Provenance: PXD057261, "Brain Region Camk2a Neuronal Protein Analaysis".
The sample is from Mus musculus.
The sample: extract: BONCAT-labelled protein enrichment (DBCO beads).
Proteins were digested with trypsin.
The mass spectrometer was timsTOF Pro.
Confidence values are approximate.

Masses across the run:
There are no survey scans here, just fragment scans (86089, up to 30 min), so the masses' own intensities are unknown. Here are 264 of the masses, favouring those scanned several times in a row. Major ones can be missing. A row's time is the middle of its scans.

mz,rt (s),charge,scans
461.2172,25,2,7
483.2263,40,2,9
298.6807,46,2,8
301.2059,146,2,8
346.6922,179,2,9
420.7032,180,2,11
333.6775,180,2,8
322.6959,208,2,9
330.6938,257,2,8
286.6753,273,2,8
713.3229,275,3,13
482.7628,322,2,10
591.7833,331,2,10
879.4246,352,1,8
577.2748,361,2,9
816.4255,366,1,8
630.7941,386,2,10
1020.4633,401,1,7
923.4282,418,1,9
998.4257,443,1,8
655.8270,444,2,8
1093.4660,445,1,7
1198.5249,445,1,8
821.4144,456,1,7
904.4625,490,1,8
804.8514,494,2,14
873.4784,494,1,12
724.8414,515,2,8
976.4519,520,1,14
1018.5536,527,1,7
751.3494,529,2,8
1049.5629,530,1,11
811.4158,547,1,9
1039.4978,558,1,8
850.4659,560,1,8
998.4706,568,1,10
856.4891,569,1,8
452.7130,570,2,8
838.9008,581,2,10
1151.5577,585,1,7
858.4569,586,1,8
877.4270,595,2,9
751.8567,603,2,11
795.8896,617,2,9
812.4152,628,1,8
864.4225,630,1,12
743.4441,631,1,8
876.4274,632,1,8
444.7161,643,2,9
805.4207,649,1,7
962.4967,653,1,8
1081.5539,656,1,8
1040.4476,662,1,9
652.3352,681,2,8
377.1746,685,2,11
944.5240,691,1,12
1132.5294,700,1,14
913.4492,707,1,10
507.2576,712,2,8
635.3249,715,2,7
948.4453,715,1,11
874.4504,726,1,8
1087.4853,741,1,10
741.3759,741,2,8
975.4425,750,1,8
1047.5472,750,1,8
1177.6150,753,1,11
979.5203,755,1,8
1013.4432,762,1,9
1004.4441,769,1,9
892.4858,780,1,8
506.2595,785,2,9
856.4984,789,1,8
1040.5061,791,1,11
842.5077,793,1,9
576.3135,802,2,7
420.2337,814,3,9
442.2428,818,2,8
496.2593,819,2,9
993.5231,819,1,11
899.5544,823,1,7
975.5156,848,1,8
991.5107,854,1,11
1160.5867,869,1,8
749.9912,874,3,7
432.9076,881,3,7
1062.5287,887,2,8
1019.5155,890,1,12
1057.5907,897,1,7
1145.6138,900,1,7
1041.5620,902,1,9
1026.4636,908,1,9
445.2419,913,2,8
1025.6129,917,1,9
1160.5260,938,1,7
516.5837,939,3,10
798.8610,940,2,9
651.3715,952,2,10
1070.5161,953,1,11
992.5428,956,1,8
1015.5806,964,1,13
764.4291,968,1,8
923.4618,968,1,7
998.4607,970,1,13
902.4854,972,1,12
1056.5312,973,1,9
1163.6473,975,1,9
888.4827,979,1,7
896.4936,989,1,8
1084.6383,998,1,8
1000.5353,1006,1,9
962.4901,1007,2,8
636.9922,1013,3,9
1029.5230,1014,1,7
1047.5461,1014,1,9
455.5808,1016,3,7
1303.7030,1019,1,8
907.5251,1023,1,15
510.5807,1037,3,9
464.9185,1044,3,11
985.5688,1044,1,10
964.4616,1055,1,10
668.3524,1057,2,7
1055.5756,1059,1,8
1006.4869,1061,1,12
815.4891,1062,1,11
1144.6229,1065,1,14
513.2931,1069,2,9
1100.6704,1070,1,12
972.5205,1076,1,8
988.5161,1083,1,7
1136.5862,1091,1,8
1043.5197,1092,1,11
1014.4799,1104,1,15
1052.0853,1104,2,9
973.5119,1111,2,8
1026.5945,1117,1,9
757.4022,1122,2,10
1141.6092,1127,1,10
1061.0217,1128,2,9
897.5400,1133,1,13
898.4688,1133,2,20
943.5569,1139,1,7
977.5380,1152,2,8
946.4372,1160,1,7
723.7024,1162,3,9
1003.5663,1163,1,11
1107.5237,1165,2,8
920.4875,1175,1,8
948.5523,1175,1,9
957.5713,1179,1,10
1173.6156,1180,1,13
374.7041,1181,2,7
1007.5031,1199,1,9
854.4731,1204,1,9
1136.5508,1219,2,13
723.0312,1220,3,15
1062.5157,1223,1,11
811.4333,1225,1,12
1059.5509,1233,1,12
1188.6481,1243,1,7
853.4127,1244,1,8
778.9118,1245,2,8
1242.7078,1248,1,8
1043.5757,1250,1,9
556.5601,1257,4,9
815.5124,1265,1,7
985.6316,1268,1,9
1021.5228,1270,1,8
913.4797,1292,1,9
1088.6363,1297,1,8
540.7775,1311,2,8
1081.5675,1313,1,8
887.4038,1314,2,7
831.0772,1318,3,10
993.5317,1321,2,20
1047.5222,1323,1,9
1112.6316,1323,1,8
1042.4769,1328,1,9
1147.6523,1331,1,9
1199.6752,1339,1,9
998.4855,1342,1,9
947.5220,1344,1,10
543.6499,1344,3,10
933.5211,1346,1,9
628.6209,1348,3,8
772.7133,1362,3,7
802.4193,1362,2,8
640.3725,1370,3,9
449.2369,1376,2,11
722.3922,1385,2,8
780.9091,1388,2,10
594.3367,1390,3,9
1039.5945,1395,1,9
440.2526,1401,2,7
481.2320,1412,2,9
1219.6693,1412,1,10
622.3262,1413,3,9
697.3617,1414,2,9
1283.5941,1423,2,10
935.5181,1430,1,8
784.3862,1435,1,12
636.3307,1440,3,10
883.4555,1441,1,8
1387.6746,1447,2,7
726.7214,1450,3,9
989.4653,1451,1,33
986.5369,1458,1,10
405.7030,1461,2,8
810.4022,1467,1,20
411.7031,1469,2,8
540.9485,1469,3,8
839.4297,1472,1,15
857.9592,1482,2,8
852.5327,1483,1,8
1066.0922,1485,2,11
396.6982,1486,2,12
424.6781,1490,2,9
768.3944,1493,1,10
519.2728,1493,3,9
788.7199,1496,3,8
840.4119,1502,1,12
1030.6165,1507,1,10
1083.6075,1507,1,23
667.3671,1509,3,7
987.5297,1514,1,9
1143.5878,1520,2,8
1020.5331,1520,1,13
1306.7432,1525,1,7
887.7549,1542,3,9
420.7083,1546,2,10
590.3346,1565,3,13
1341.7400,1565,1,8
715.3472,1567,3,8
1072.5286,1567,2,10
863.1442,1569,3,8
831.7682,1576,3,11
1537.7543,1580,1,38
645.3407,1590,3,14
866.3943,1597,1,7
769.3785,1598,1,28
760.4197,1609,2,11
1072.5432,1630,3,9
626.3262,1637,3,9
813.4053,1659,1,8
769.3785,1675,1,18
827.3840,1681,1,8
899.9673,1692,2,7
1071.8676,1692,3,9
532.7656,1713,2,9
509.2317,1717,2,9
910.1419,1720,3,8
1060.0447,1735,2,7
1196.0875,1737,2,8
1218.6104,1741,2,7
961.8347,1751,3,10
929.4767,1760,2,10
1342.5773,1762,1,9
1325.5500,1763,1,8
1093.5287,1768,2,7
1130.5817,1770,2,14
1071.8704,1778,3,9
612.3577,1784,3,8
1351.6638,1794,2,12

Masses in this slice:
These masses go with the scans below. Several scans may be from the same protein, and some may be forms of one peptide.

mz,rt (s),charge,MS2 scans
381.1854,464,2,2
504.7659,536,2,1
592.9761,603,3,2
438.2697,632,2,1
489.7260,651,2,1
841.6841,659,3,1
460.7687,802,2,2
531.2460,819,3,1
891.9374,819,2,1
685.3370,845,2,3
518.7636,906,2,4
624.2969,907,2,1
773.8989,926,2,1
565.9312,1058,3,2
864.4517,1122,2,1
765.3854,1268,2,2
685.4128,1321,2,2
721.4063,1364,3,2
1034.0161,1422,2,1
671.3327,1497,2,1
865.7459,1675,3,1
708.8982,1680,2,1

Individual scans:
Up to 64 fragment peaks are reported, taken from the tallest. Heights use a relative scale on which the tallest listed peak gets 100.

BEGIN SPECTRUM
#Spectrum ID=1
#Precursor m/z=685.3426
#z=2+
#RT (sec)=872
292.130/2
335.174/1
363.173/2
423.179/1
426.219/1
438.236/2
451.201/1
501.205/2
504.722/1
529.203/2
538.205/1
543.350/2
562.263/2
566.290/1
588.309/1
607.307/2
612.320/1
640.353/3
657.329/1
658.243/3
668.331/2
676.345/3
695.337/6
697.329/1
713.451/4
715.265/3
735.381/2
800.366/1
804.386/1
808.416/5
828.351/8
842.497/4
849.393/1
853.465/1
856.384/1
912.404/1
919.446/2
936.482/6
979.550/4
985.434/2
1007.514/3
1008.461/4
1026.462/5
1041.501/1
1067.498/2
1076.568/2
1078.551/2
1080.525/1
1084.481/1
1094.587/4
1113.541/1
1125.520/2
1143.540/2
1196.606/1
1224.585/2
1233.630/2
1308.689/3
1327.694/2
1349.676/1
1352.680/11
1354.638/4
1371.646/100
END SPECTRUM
Fragment annotation:
y3 +YQK 438.236
y4 +Q 566.290
y5 +E 695.337
y6 +L 808.416
y7 +Q 936.482
y8 +A 1007.514
y9 +A 1078.551
b3 +AGY 292.130
b4 +A 363.173
b6 +AQ 562.263
b8 +LE 804.386
y7-NH3 919.446
y10-NH3 1224.585
b7-H2O 657.329
a4 335.174
precursor-H2O++ 676.345
Assignment: AGYAAQLEQYQK [99%]

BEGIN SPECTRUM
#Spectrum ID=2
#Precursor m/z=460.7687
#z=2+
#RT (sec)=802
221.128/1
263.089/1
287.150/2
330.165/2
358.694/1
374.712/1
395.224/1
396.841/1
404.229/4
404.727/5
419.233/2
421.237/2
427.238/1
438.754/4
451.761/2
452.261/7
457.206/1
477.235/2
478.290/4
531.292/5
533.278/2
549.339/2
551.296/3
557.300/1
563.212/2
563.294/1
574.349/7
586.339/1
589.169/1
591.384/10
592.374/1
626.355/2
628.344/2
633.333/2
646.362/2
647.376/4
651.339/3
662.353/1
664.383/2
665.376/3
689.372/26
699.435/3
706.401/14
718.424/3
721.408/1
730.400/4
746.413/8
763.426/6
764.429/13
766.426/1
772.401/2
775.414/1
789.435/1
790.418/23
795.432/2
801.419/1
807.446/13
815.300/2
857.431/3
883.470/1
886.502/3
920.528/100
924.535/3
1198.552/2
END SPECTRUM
Fragment annotation:
y3 +FRR 478.290
y4 +I 591.384
y5 +D 706.401
y6 +T 807.446
y6++ 404.229
b3 +LTD 330.165
b6 +IFR 746.413
y4-NH3 574.349
y5-NH3 689.372
y6-H2O 789.435
y6-NH3 790.418
y6-H2O++ 395.224
a6 718.424
precursor-H2O++ 451.761
precursor-NH3++ 452.261
precursor 920.528
internal TDIF 477.235
Assignment: LTDIFRR [95%]

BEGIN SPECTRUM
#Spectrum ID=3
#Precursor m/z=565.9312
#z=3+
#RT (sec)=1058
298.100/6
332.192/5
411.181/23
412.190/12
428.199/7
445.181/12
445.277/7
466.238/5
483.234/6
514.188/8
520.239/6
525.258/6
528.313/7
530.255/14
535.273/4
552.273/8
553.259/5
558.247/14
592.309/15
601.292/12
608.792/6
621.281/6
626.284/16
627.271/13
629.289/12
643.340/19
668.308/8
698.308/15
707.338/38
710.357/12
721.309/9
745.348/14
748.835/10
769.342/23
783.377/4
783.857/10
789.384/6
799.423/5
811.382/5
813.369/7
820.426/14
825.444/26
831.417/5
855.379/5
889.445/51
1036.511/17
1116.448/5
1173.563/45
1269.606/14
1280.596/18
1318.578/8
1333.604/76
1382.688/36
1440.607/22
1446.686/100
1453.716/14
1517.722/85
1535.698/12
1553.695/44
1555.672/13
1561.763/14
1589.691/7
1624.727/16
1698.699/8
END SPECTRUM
Fragment annotation:
y3 +NAK 332.192
y4 +L 445.277
y5 +M[Oxidation] 592.309
y6 +D 707.338
y7 +I 820.426
y10 +H[Oxidation]FC[Carbamidomethyl] 1280.596
y11 +C[Carbamidomethyl] 1440.607
y12 +L 1553.695
y13 +A 1624.727
y5-CH4SO 528.313
y6-CH4SO 643.340
y12-H2O 1535.698
b6-H2O 698.308
Assignment: AALC[Carbamidomethyl]H[Oxidation]FC[Carbamidomethyl]IDM[Oxidation]LNAK [60%]

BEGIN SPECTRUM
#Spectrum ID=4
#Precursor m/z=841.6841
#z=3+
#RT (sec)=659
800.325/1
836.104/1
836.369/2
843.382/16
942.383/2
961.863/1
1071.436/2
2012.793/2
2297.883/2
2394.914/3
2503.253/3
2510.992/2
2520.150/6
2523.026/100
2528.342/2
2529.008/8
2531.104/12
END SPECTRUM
Fragment annotation:
y15++ 961.863
y18 +PYD 2297.883
y19 +P 2394.914
precursor 2523.026
Assignment: KPPYDQPC[Carbamidomethyl]DKETC[Carbamidomethyl]DC[Carbamidomethyl]DGYFK [60%]

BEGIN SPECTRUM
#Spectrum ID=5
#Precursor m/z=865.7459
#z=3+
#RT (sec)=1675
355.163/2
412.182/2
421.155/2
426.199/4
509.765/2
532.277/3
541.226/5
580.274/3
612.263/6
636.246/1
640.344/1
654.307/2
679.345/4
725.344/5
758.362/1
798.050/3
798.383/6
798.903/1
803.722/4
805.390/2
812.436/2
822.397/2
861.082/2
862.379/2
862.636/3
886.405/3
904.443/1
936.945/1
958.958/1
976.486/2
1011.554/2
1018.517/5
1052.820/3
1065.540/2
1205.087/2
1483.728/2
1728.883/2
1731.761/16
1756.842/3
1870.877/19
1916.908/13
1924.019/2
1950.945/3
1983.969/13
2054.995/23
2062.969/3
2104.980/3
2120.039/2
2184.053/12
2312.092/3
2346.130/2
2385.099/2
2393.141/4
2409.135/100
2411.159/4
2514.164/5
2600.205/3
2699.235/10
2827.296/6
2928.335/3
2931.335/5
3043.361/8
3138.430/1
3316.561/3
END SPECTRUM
Fragment annotation:
y12 1483.728
y13++ +L 798.903
y14 +C[Carbamidomethyl] 1756.842
y15 +N 1870.877
y16 +I 1983.969
y17 +A 2054.995
y18 +E 2184.053
y19 +Q 2312.092
y20 +P 2409.135
y20++ 1205.087
y20+++ 803.722
b4 412.182
b5 +E 541.226
b6 +A 612.263
b7 +I 725.344
b16-H2O++ 904.443
internal PQE 355.163
internal PQEA 426.199
Assignment: ADPQEAINC[Carbamidomethyl]LMRAIEIYT[Formyl]DMGR [30%]

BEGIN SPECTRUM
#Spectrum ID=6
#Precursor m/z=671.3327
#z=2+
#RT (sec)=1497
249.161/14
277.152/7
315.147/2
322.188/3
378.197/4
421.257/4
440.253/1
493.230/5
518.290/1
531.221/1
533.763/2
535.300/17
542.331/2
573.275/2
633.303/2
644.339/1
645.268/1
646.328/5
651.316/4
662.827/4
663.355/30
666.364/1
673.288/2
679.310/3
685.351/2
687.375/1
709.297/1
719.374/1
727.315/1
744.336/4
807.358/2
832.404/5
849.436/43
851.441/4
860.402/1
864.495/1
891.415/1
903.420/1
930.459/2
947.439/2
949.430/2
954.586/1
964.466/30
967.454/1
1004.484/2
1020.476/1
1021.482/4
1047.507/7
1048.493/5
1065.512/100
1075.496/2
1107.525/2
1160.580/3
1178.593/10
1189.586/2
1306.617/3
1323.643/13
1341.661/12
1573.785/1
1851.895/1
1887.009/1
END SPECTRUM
Fragment annotation:
y2 +FR 322.188
y3 +V 421.257
y4 +N 535.300
y5 +Q 663.355
y6 +W 849.436
y7 +D 964.466
y8 +T 1065.512
y9 +I 1178.593
b2 +YI 277.152
b3 +T 378.197
b4 +D 493.230
b5 +W 679.310
b6 +Q 807.358
b8 +NV 1020.476
y5-NH3 646.328
y6-NH3 832.404
y7-NH3 947.439
y8-H2O 1047.507
y8-NH3 1048.493
y9-H2O 1160.580
a2 249.161
a5 651.316
precursor-NH3++ 662.827
precursor 1341.661
internal WQ 315.147
internal TDWQ 531.221
Assignment: YITDWQNVFR [99%]

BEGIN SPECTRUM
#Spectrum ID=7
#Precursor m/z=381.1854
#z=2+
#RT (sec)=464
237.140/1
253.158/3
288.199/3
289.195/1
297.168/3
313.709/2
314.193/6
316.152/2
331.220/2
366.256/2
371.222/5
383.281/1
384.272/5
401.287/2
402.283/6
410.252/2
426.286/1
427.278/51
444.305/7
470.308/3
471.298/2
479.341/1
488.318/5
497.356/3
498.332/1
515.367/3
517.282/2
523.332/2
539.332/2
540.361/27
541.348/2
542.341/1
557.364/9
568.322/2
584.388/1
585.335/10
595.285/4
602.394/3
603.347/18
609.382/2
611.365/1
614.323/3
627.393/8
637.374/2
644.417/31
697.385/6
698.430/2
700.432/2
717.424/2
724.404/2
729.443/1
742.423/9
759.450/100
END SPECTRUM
Fragment annotation: no ion series assigned
Assignment: unknown

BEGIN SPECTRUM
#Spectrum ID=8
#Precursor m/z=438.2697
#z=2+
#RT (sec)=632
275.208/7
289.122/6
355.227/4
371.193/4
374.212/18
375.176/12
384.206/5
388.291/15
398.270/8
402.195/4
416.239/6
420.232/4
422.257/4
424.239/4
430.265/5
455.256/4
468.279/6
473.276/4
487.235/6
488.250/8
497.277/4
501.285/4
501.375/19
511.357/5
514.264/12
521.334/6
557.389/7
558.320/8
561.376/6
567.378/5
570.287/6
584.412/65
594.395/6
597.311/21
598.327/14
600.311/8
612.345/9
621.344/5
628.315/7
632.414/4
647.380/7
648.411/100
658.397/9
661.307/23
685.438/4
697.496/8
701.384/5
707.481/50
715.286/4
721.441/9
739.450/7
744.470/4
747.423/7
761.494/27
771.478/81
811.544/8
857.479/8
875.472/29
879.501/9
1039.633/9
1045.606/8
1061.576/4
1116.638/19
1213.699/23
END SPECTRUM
Fragment annotation:
y2 +KK 275.208
y3 +L 388.291
y4 +L 501.375
y5 +M[Oxidation] 648.411
y6 +I 761.494
b4 488.250
y5-CH4SO 584.412
y6-CH4SO 697.496
y6-NH3 744.470
internal IM[Oxidation]L 374.212
Assignment: NIM[Oxidation]LLKK [99%]

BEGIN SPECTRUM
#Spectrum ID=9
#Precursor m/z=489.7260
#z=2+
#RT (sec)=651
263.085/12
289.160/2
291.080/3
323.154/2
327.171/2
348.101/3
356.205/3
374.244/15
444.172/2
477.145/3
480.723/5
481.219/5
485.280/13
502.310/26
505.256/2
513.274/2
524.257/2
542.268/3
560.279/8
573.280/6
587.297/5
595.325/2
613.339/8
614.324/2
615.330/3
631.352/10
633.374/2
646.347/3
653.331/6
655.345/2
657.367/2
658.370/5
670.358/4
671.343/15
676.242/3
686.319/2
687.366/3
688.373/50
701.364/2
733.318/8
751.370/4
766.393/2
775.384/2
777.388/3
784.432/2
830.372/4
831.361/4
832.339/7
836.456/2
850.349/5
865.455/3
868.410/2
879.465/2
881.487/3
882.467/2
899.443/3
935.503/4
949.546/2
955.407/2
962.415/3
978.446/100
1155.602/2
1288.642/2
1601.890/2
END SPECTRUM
Fragment annotation:
y4 502.310
y5 +E 631.352
y6 +G 688.373
b2 +C[Pyro-carbamidomethyl]F 291.080
b3 +G 348.101
b4 +E 477.145
b6 +QA 676.242
b7 +R 832.339
y4-NH3 485.280
y5-H2O 613.339
y5-NH3 614.324
y6-H2O 670.358
y6-NH3 671.343
a2 263.085
precursor-H2O++ 480.723
precursor 978.446
internal QAR 356.205
Assignment: C[Pyro-carbamidomethyl]FGEQARK [75%]

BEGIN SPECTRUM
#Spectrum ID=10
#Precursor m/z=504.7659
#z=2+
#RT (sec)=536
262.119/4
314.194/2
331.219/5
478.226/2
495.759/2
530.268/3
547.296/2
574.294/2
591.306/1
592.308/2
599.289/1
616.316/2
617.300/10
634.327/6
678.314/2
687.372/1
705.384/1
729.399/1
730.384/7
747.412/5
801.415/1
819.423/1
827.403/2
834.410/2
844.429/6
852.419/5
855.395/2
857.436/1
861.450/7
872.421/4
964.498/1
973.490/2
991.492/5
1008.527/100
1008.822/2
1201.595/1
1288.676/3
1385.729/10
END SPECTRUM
Fragment annotation:
y2 +RR 331.219
y4 +TD 547.296
y5 +S 634.327
y6 +I 747.412
y7 +N 861.450
b2 +FN 262.119
b6 678.314
b7 +R 834.410
y2-NH3 314.194
y4-NH3 530.268
y5-H2O 616.316
y5-NH3 617.300
y6-H2O 729.399
y6-NH3 730.384
y7-NH3 844.429
precursor-H2O++ 495.759
precursor 1008.527
Assignment: FNISTDRR [99%]

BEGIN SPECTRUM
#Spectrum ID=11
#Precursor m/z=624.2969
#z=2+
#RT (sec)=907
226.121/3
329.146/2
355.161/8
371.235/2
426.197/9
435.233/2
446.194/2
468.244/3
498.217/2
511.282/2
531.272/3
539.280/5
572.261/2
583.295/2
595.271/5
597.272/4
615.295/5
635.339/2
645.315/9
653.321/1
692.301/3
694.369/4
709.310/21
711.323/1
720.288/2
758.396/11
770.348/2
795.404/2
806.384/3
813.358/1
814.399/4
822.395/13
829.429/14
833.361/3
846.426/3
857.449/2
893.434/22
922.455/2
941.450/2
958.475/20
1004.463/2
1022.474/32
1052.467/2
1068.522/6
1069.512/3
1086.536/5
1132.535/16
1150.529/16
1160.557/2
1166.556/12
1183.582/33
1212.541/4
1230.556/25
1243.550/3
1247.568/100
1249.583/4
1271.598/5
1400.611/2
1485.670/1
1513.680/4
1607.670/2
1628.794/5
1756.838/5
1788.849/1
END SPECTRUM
Fragment annotation:
y3 +LM[Oxidation]R 435.233
y4 +C[Carbamidomethyl] 595.271
y5 +N 709.310
y6 +I 822.395
y7 +A 893.434
y8 +E 1022.474
y9 +Q 1150.529
b2 +PQ 226.121
b3 +E 355.161
b4 +A 426.197
b5 +I 539.280
b6 +N 653.321
b7 +C[Carbamidomethyl] 813.358
y4-CH4SO 531.272
y5-CH4SO 645.315
y6-CH4SO 758.396
y7-CH4SO 829.429
y8-CH4SO 958.475
y8-H2O 1004.463
y9-CH4SO 1086.536
y9-H2O 1132.535
precursor-H2O++ 615.295
internal QEA 329.146
Assignment: PQEAINC[Carbamidomethyl]LM[Oxidation]R [99%]

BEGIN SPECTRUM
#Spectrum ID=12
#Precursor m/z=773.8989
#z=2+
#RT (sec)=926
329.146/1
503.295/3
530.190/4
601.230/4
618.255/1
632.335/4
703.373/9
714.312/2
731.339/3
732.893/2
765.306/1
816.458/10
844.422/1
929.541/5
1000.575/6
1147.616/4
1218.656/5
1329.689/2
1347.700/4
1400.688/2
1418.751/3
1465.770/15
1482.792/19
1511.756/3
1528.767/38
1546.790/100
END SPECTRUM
Fragment annotation:
y4 503.295
y5 +E 632.335
y6 +A 703.373
y7 +L 816.458
y8 +L 929.541
y9 +A 1000.575
y10 +M[Oxidation] 1147.616
y11 +A 1218.656
y12 +E 1347.700
b3 +QAE 329.146
b6 +AM[Oxidation]A 618.255
b7 +L 731.339
b8 +L 844.422
b13 1400.688
y12-H2O 1329.689
b5-NH3 530.190
b6-NH3 601.230
b7-NH3 714.312
precursor 1546.790
Assignment: QAEAM[Oxidation]ALLAEAERK [99%]

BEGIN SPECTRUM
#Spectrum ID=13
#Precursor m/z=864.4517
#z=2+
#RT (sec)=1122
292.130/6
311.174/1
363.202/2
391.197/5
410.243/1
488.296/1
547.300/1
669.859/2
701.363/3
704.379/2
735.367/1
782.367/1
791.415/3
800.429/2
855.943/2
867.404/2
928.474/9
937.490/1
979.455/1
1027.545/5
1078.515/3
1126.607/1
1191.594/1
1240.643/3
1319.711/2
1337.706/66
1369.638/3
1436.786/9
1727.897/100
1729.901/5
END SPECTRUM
Fragment annotation:
y6 704.379
y7 +S 791.415
y8 +H 928.474
y9 +V 1027.545
y10 +V 1126.607
y11 +N 1240.643
y12 +P 1337.706
y13 +V 1436.786
b3 +SGF 292.130
b4 +V 391.197
b7 +PNV 701.363
b8 +V 800.429
b9 +H 937.490
b13 1369.638
y12-H2O 1319.711
a4 363.202
precursor-NH3++ 855.943
precursor 1727.897
internal VPN 311.174
internal VPNV 410.243
internal PNVVH 547.300
Assignment: SGFVPNVVHSSEEVIK [99%]

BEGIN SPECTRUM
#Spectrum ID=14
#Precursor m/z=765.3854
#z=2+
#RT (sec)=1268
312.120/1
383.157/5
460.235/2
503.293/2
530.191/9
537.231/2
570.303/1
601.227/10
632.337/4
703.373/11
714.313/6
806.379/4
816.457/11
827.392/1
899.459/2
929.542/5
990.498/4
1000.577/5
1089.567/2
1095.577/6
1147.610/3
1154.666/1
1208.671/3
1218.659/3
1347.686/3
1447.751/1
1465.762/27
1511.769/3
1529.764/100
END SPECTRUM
Against scan 12, the neutral mass is about 17.03 Da lighter. The peaks in common include that scan's y5, y6, y7, y8, y9, y10, y11 and y12. Moved by the same mass: scan 12's b3 to 312.120, b6 to 601.227, b7 to 714.313, b8 to 827.392.
Fragment annotation:
y4 503.293
y5 +E 632.337
y6 +A 703.373
y7 +L 816.457
y8 +L 929.542
y9 +A 1000.577
y10 +M[Oxidation] 1147.610
y11 +A 1218.659
y12 +E 1347.686
b3 +[Gln->pyro-Glu]-QAE 312.120
b4 +A 383.157
b5 +M[Oxidation] 530.191
b6 +A 601.227
b7 +L 714.313
b8 +L 827.392
b6-CH4SO 537.231
precursor 1529.764
Assignment: [Gln->pyro-Glu]-QAEAM[Oxidation]ALLAEAERK [99%]

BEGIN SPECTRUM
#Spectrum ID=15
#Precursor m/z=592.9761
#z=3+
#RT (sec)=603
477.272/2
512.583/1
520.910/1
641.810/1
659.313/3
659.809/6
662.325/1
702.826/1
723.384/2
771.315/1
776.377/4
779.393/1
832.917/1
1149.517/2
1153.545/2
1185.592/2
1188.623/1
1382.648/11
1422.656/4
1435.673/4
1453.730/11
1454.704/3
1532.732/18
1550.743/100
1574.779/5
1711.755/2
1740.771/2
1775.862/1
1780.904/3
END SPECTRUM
Fragment annotation:
y4 477.272
y9 1153.545
y11 +TQ 1382.648
y13 +PA 1550.743
y12-H2O 1435.673
y13-H2O 1532.732
Assignment: IIPATQEEDRFKDSK [90%]

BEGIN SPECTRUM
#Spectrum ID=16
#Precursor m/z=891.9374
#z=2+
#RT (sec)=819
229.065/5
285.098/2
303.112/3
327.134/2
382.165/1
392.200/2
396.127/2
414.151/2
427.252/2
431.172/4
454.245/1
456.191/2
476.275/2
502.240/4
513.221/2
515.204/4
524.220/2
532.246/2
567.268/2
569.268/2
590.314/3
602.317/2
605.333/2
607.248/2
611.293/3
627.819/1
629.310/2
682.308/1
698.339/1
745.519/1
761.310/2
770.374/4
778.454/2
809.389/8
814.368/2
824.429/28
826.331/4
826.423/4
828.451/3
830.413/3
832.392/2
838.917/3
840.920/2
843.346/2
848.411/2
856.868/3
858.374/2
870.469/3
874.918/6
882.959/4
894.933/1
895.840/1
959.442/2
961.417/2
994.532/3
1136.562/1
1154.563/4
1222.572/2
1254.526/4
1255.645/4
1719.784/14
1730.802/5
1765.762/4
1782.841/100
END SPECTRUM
Fragment annotation:
y4 476.275
y5 +N 590.314
y7 +PH 824.429
y9 +AV 994.532
y10 +C[Carbamidomethyl] 1154.563
y15++ 826.423
b3 +MNG 303.112
b4 +Q 431.172
b6 +VV 629.310
b9 +C[Carbamidomethyl]AV 959.442
y10-H2O 1136.562
y10-NH3++ 569.268
b2-NH3 229.065
b3-H2O 285.098
b4-NH3 414.151
b5-NH3 513.221
b6-H2O 611.293
b8-NH3 843.346
Assignment: MNGQVVC[Carbamidomethyl]AVPHNLESK [99%]

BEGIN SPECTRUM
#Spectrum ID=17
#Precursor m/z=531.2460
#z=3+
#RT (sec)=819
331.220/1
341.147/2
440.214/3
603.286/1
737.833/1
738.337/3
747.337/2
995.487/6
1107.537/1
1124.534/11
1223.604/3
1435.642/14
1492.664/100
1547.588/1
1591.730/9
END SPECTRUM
Fragment annotation:
y2 +RR 331.220
y8 995.487
y9 +E 1124.534
y10 +V 1223.604
y12 +D[Dehydrated]D 1435.642
y13 +G 1492.664
y5-NH3 603.286
y13-H2O++ 737.833
precursor 1591.730
Assignment: VGD[Dehydrated]DVEFEVSSDRR [20%]; or VGDD[Dehydrated]VEFEVSSDRR [20%]
Localization is not certain.

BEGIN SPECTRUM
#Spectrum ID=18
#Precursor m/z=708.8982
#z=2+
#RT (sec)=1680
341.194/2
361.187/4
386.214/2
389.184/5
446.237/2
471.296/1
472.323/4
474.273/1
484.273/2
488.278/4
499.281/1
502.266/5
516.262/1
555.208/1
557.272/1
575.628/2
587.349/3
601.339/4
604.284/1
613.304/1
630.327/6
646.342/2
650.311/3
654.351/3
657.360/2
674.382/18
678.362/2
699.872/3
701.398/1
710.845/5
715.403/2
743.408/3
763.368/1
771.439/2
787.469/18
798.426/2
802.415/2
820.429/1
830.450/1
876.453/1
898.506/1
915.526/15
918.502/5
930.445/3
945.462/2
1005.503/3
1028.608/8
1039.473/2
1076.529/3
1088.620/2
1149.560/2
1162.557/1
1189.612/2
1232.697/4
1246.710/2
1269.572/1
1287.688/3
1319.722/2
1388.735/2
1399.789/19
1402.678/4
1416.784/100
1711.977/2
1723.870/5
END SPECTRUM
Fragment annotation:
y4 472.323
y5 +D 587.349
y6 +S 674.382
y7 +I 787.469
y8 +Q 915.526
y9 +L 1028.608
y11 +GF 1232.697
y12 +S 1319.722
b4 389.184
b5 +L 502.266
b6 +Q 630.327
b7 +I 743.408
b8 +S 830.450
b9 +D 945.462
y6-NH3 657.360
y8-NH3 898.506
b6-NH3 613.304
a4 361.187
a5 474.273
precursor 1416.784
internal GFLQ 446.237
Assignment: PSGFLQISDALIR [99%]

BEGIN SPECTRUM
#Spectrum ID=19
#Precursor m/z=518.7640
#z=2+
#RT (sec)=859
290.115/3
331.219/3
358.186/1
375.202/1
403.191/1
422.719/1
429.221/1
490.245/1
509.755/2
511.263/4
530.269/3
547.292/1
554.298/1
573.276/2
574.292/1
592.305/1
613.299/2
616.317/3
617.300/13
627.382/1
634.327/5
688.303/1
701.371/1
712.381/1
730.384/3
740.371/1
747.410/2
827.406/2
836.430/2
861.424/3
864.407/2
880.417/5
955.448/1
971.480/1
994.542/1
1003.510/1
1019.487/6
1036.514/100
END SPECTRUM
Against scan 10, the neutral mass is about 28.00 Da heavier. The peaks in common include that scan's y2, y4, y5 and y6. Shifted by that mass: scan 10's b2 to 290.115.
Fragment annotation:
y2 +RR 331.219
y4 +TD 547.292
y5 +S 634.327
y6 +I 747.410
b2 +[Formyl]-FN 290.115
b3 +I 403.191
y3-NH3 429.221
y4-NH3 530.269
y5-H2O 616.317
y5-NH3 617.300
y6-NH3 730.384
y7-NH3++ 422.719
b5-H2O 573.276
b6-H2O 688.303
a3 375.202
precursor-H2O++ 509.755
precursor 1036.514
Assignment: [Formyl]-FNISTDRR [90%]

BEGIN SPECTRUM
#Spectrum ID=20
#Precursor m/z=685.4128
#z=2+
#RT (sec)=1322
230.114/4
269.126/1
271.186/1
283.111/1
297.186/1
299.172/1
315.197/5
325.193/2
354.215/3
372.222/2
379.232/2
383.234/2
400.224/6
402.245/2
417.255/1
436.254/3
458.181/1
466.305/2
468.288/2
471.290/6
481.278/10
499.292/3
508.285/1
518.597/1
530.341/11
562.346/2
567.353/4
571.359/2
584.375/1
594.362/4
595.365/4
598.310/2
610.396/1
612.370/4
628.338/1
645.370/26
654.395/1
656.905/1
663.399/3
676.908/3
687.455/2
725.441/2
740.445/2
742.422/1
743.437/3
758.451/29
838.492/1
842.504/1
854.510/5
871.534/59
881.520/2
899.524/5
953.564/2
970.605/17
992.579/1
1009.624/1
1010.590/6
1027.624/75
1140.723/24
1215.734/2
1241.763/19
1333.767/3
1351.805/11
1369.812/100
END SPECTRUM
Fragment annotation:
y3 +NRK 417.255
y4 +L 530.341
y5 +D 645.370
y6 +L 758.451
y7 +L 871.534
y8 +V 970.605
y9 +G 1027.624
y10 +I 1140.723
y11 +T 1241.763
y12++ +A 656.905
b3 +GAT 230.114
b5 +IG 400.224
b6 +V 499.292
b7 +L 612.370
b10 +LDL 953.564
y5-NH3 628.338
y6-H2O 740.445
y7-NH3 854.510
y9-H2O 1009.624
y9-NH3 1010.590
y10-NH3++ 562.346
b4-H2O 325.193
b6-H2O 481.278
b7-H2O 594.362
a5 372.222
a6 471.290
a7 584.375
precursor-NH3++ 676.908
precursor 1369.812
Assignment: GATIGVLLDLNRK [99%]

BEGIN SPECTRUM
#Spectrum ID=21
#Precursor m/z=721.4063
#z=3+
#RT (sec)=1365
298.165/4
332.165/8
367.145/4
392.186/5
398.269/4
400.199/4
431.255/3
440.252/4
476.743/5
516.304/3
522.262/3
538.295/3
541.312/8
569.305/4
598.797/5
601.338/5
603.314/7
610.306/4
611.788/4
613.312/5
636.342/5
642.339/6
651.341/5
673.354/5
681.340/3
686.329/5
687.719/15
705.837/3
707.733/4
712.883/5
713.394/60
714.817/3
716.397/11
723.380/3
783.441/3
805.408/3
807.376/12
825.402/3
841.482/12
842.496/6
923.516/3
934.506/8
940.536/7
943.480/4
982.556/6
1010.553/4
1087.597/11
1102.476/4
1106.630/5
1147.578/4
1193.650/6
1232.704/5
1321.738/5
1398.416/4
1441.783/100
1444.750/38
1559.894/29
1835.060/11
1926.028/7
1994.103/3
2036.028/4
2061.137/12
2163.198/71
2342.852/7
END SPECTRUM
Fragment annotation:
y6 713.394
y7 +K 841.482
y13 1559.894
y15 +FK 1835.060
y16++ +E 982.556
y17 +P 2061.137
y17+++ 687.719
b5 603.314
b9++ 538.295
Assignment: TPEFKPYVIFVKPAIQER [90%]

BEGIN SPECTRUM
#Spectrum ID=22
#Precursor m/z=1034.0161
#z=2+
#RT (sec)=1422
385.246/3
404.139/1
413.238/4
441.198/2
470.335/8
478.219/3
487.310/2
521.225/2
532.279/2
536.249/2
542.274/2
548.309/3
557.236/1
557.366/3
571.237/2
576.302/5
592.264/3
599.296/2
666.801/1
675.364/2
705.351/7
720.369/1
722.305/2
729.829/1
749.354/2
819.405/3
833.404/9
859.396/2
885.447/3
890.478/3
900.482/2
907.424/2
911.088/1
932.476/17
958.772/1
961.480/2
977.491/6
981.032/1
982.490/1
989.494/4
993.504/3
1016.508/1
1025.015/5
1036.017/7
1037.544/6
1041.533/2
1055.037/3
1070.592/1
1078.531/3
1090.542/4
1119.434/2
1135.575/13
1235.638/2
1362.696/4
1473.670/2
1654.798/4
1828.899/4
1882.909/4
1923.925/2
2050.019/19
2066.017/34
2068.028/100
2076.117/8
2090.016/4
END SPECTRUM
Fragment annotation:
y4 470.335
y5 +S 557.366
y9 977.491
y10 +T 1078.531
y11 +G 1135.575
y13 +QV 1362.696
y15 +YE 1654.798
y17 +DI 1882.909
b4 413.238
b5 +Y 576.302
b6 +E 705.351
b7 +Q 833.404
b8 +V 932.476
b9 +G 989.494
b10 +T 1090.542
a4 385.246
a5 548.309
precursor-H2O++ 1025.015
internal DIYE 521.225
Assignment: AIDIYEQVGTSAM[Oxidation]DSPLLK [99%]

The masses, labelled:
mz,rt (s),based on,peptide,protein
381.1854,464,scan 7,not assigned,-
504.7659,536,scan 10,FNISTDRR,Csde1
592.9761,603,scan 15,IIPATQEEDRFKDSK,Mpp3
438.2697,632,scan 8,NIM[Oxidation]LLKK,Csde1
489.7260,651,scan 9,C[Pyro-carbamidomethyl]FGEQARK (uncertain),"Aimp2, if the peptide is right"
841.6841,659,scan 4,KPPYDQPC[Carbamidomethyl]DKETC[Carbamidomethyl]DC[Carbamidomethyl]DGYFK (uncertain),"Mpp3, if the peptide is right"
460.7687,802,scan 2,LTDIFRR,Pdcd6
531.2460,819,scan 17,VGD[Dehydrated]DVEFEVSSDRR (only a guess),"Csde1, if the peptide is right"
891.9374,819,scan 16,MNGQVVC[Carbamidomethyl]AVPHNLESK,Csde1
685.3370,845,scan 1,AGYAAQLEQYQK,Napa
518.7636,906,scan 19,[Formyl]-FNISTDRR,Csde1
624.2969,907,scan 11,PQEAINC[Carbamidomethyl]LM[Oxidation]R,Napa
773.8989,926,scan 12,QAEAM[Oxidation]ALLAEAERK,Napa
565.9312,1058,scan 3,AALC[Carbamidomethyl]H[Oxidation]FC[Carbamidomethyl]IDM[Oxidation]LNAK (uncertain),"Napa, if the peptide is right"
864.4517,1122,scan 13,SGFVPNVVHSSEEVIK,Rab39b
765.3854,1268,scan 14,[Gln->pyro-Glu]-QAEAM[Oxidation]ALLAEAERK,Napa
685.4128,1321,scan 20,GATIGVLLDLNRK,Trim9
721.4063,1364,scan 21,TPEFKPYVIFVKPAIQER,Mpp3
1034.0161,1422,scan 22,AIDIYEQVGTSAM[Oxidation]DSPLLK,Napa
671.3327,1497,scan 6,YITDWQNVFR,Pdcd6
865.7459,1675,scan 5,ADPQEAINC[Carbamidomethyl]LMRAIEIYT[Formyl]DMGR (only a guess),"Napa, if the peptide is right"
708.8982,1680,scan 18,PSGFLQISDALIR,Trim9

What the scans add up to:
- Scans 1, 11, 12, 14 and 22: 4 peptides of Alpha-soluble NSF attachment protein (Napa, Q9DB05). These scans cover residues 7-20, 97-106 and 169-199 of its 295 residues. Scans 3 and 5 may belong here too.
- Scans 2 and 6: 2 peptides of Programmed cell death protein 6 (Pdcd6, P12815). These scans cover residues 91-100 and 161-167 of its 191 residues.
- Scans 8, 10, 16 and 19: 3 peptides of Cold shock domain-containing protein E1 (Csde1, Q91W50). These scans cover residues 100-115, 175-181 and 318-325 of its 798 residues. Scan 17 may belong here too.
- Scans 15 and 21: 2 peptides of Membrane associated guanylate kinase-like protein (Mpp3, Q6XE40). These scans cover residues 214-228 and 493-510 of its 585 residues. Scan 4 may belong here too.
- Scans 18 and 20: 2 peptides of E3 ubiquitin-protein ligase TRIM9 (Trim9, Q8C7M3). These scans cover residues 379-391 and 740-752 of its 817 residues.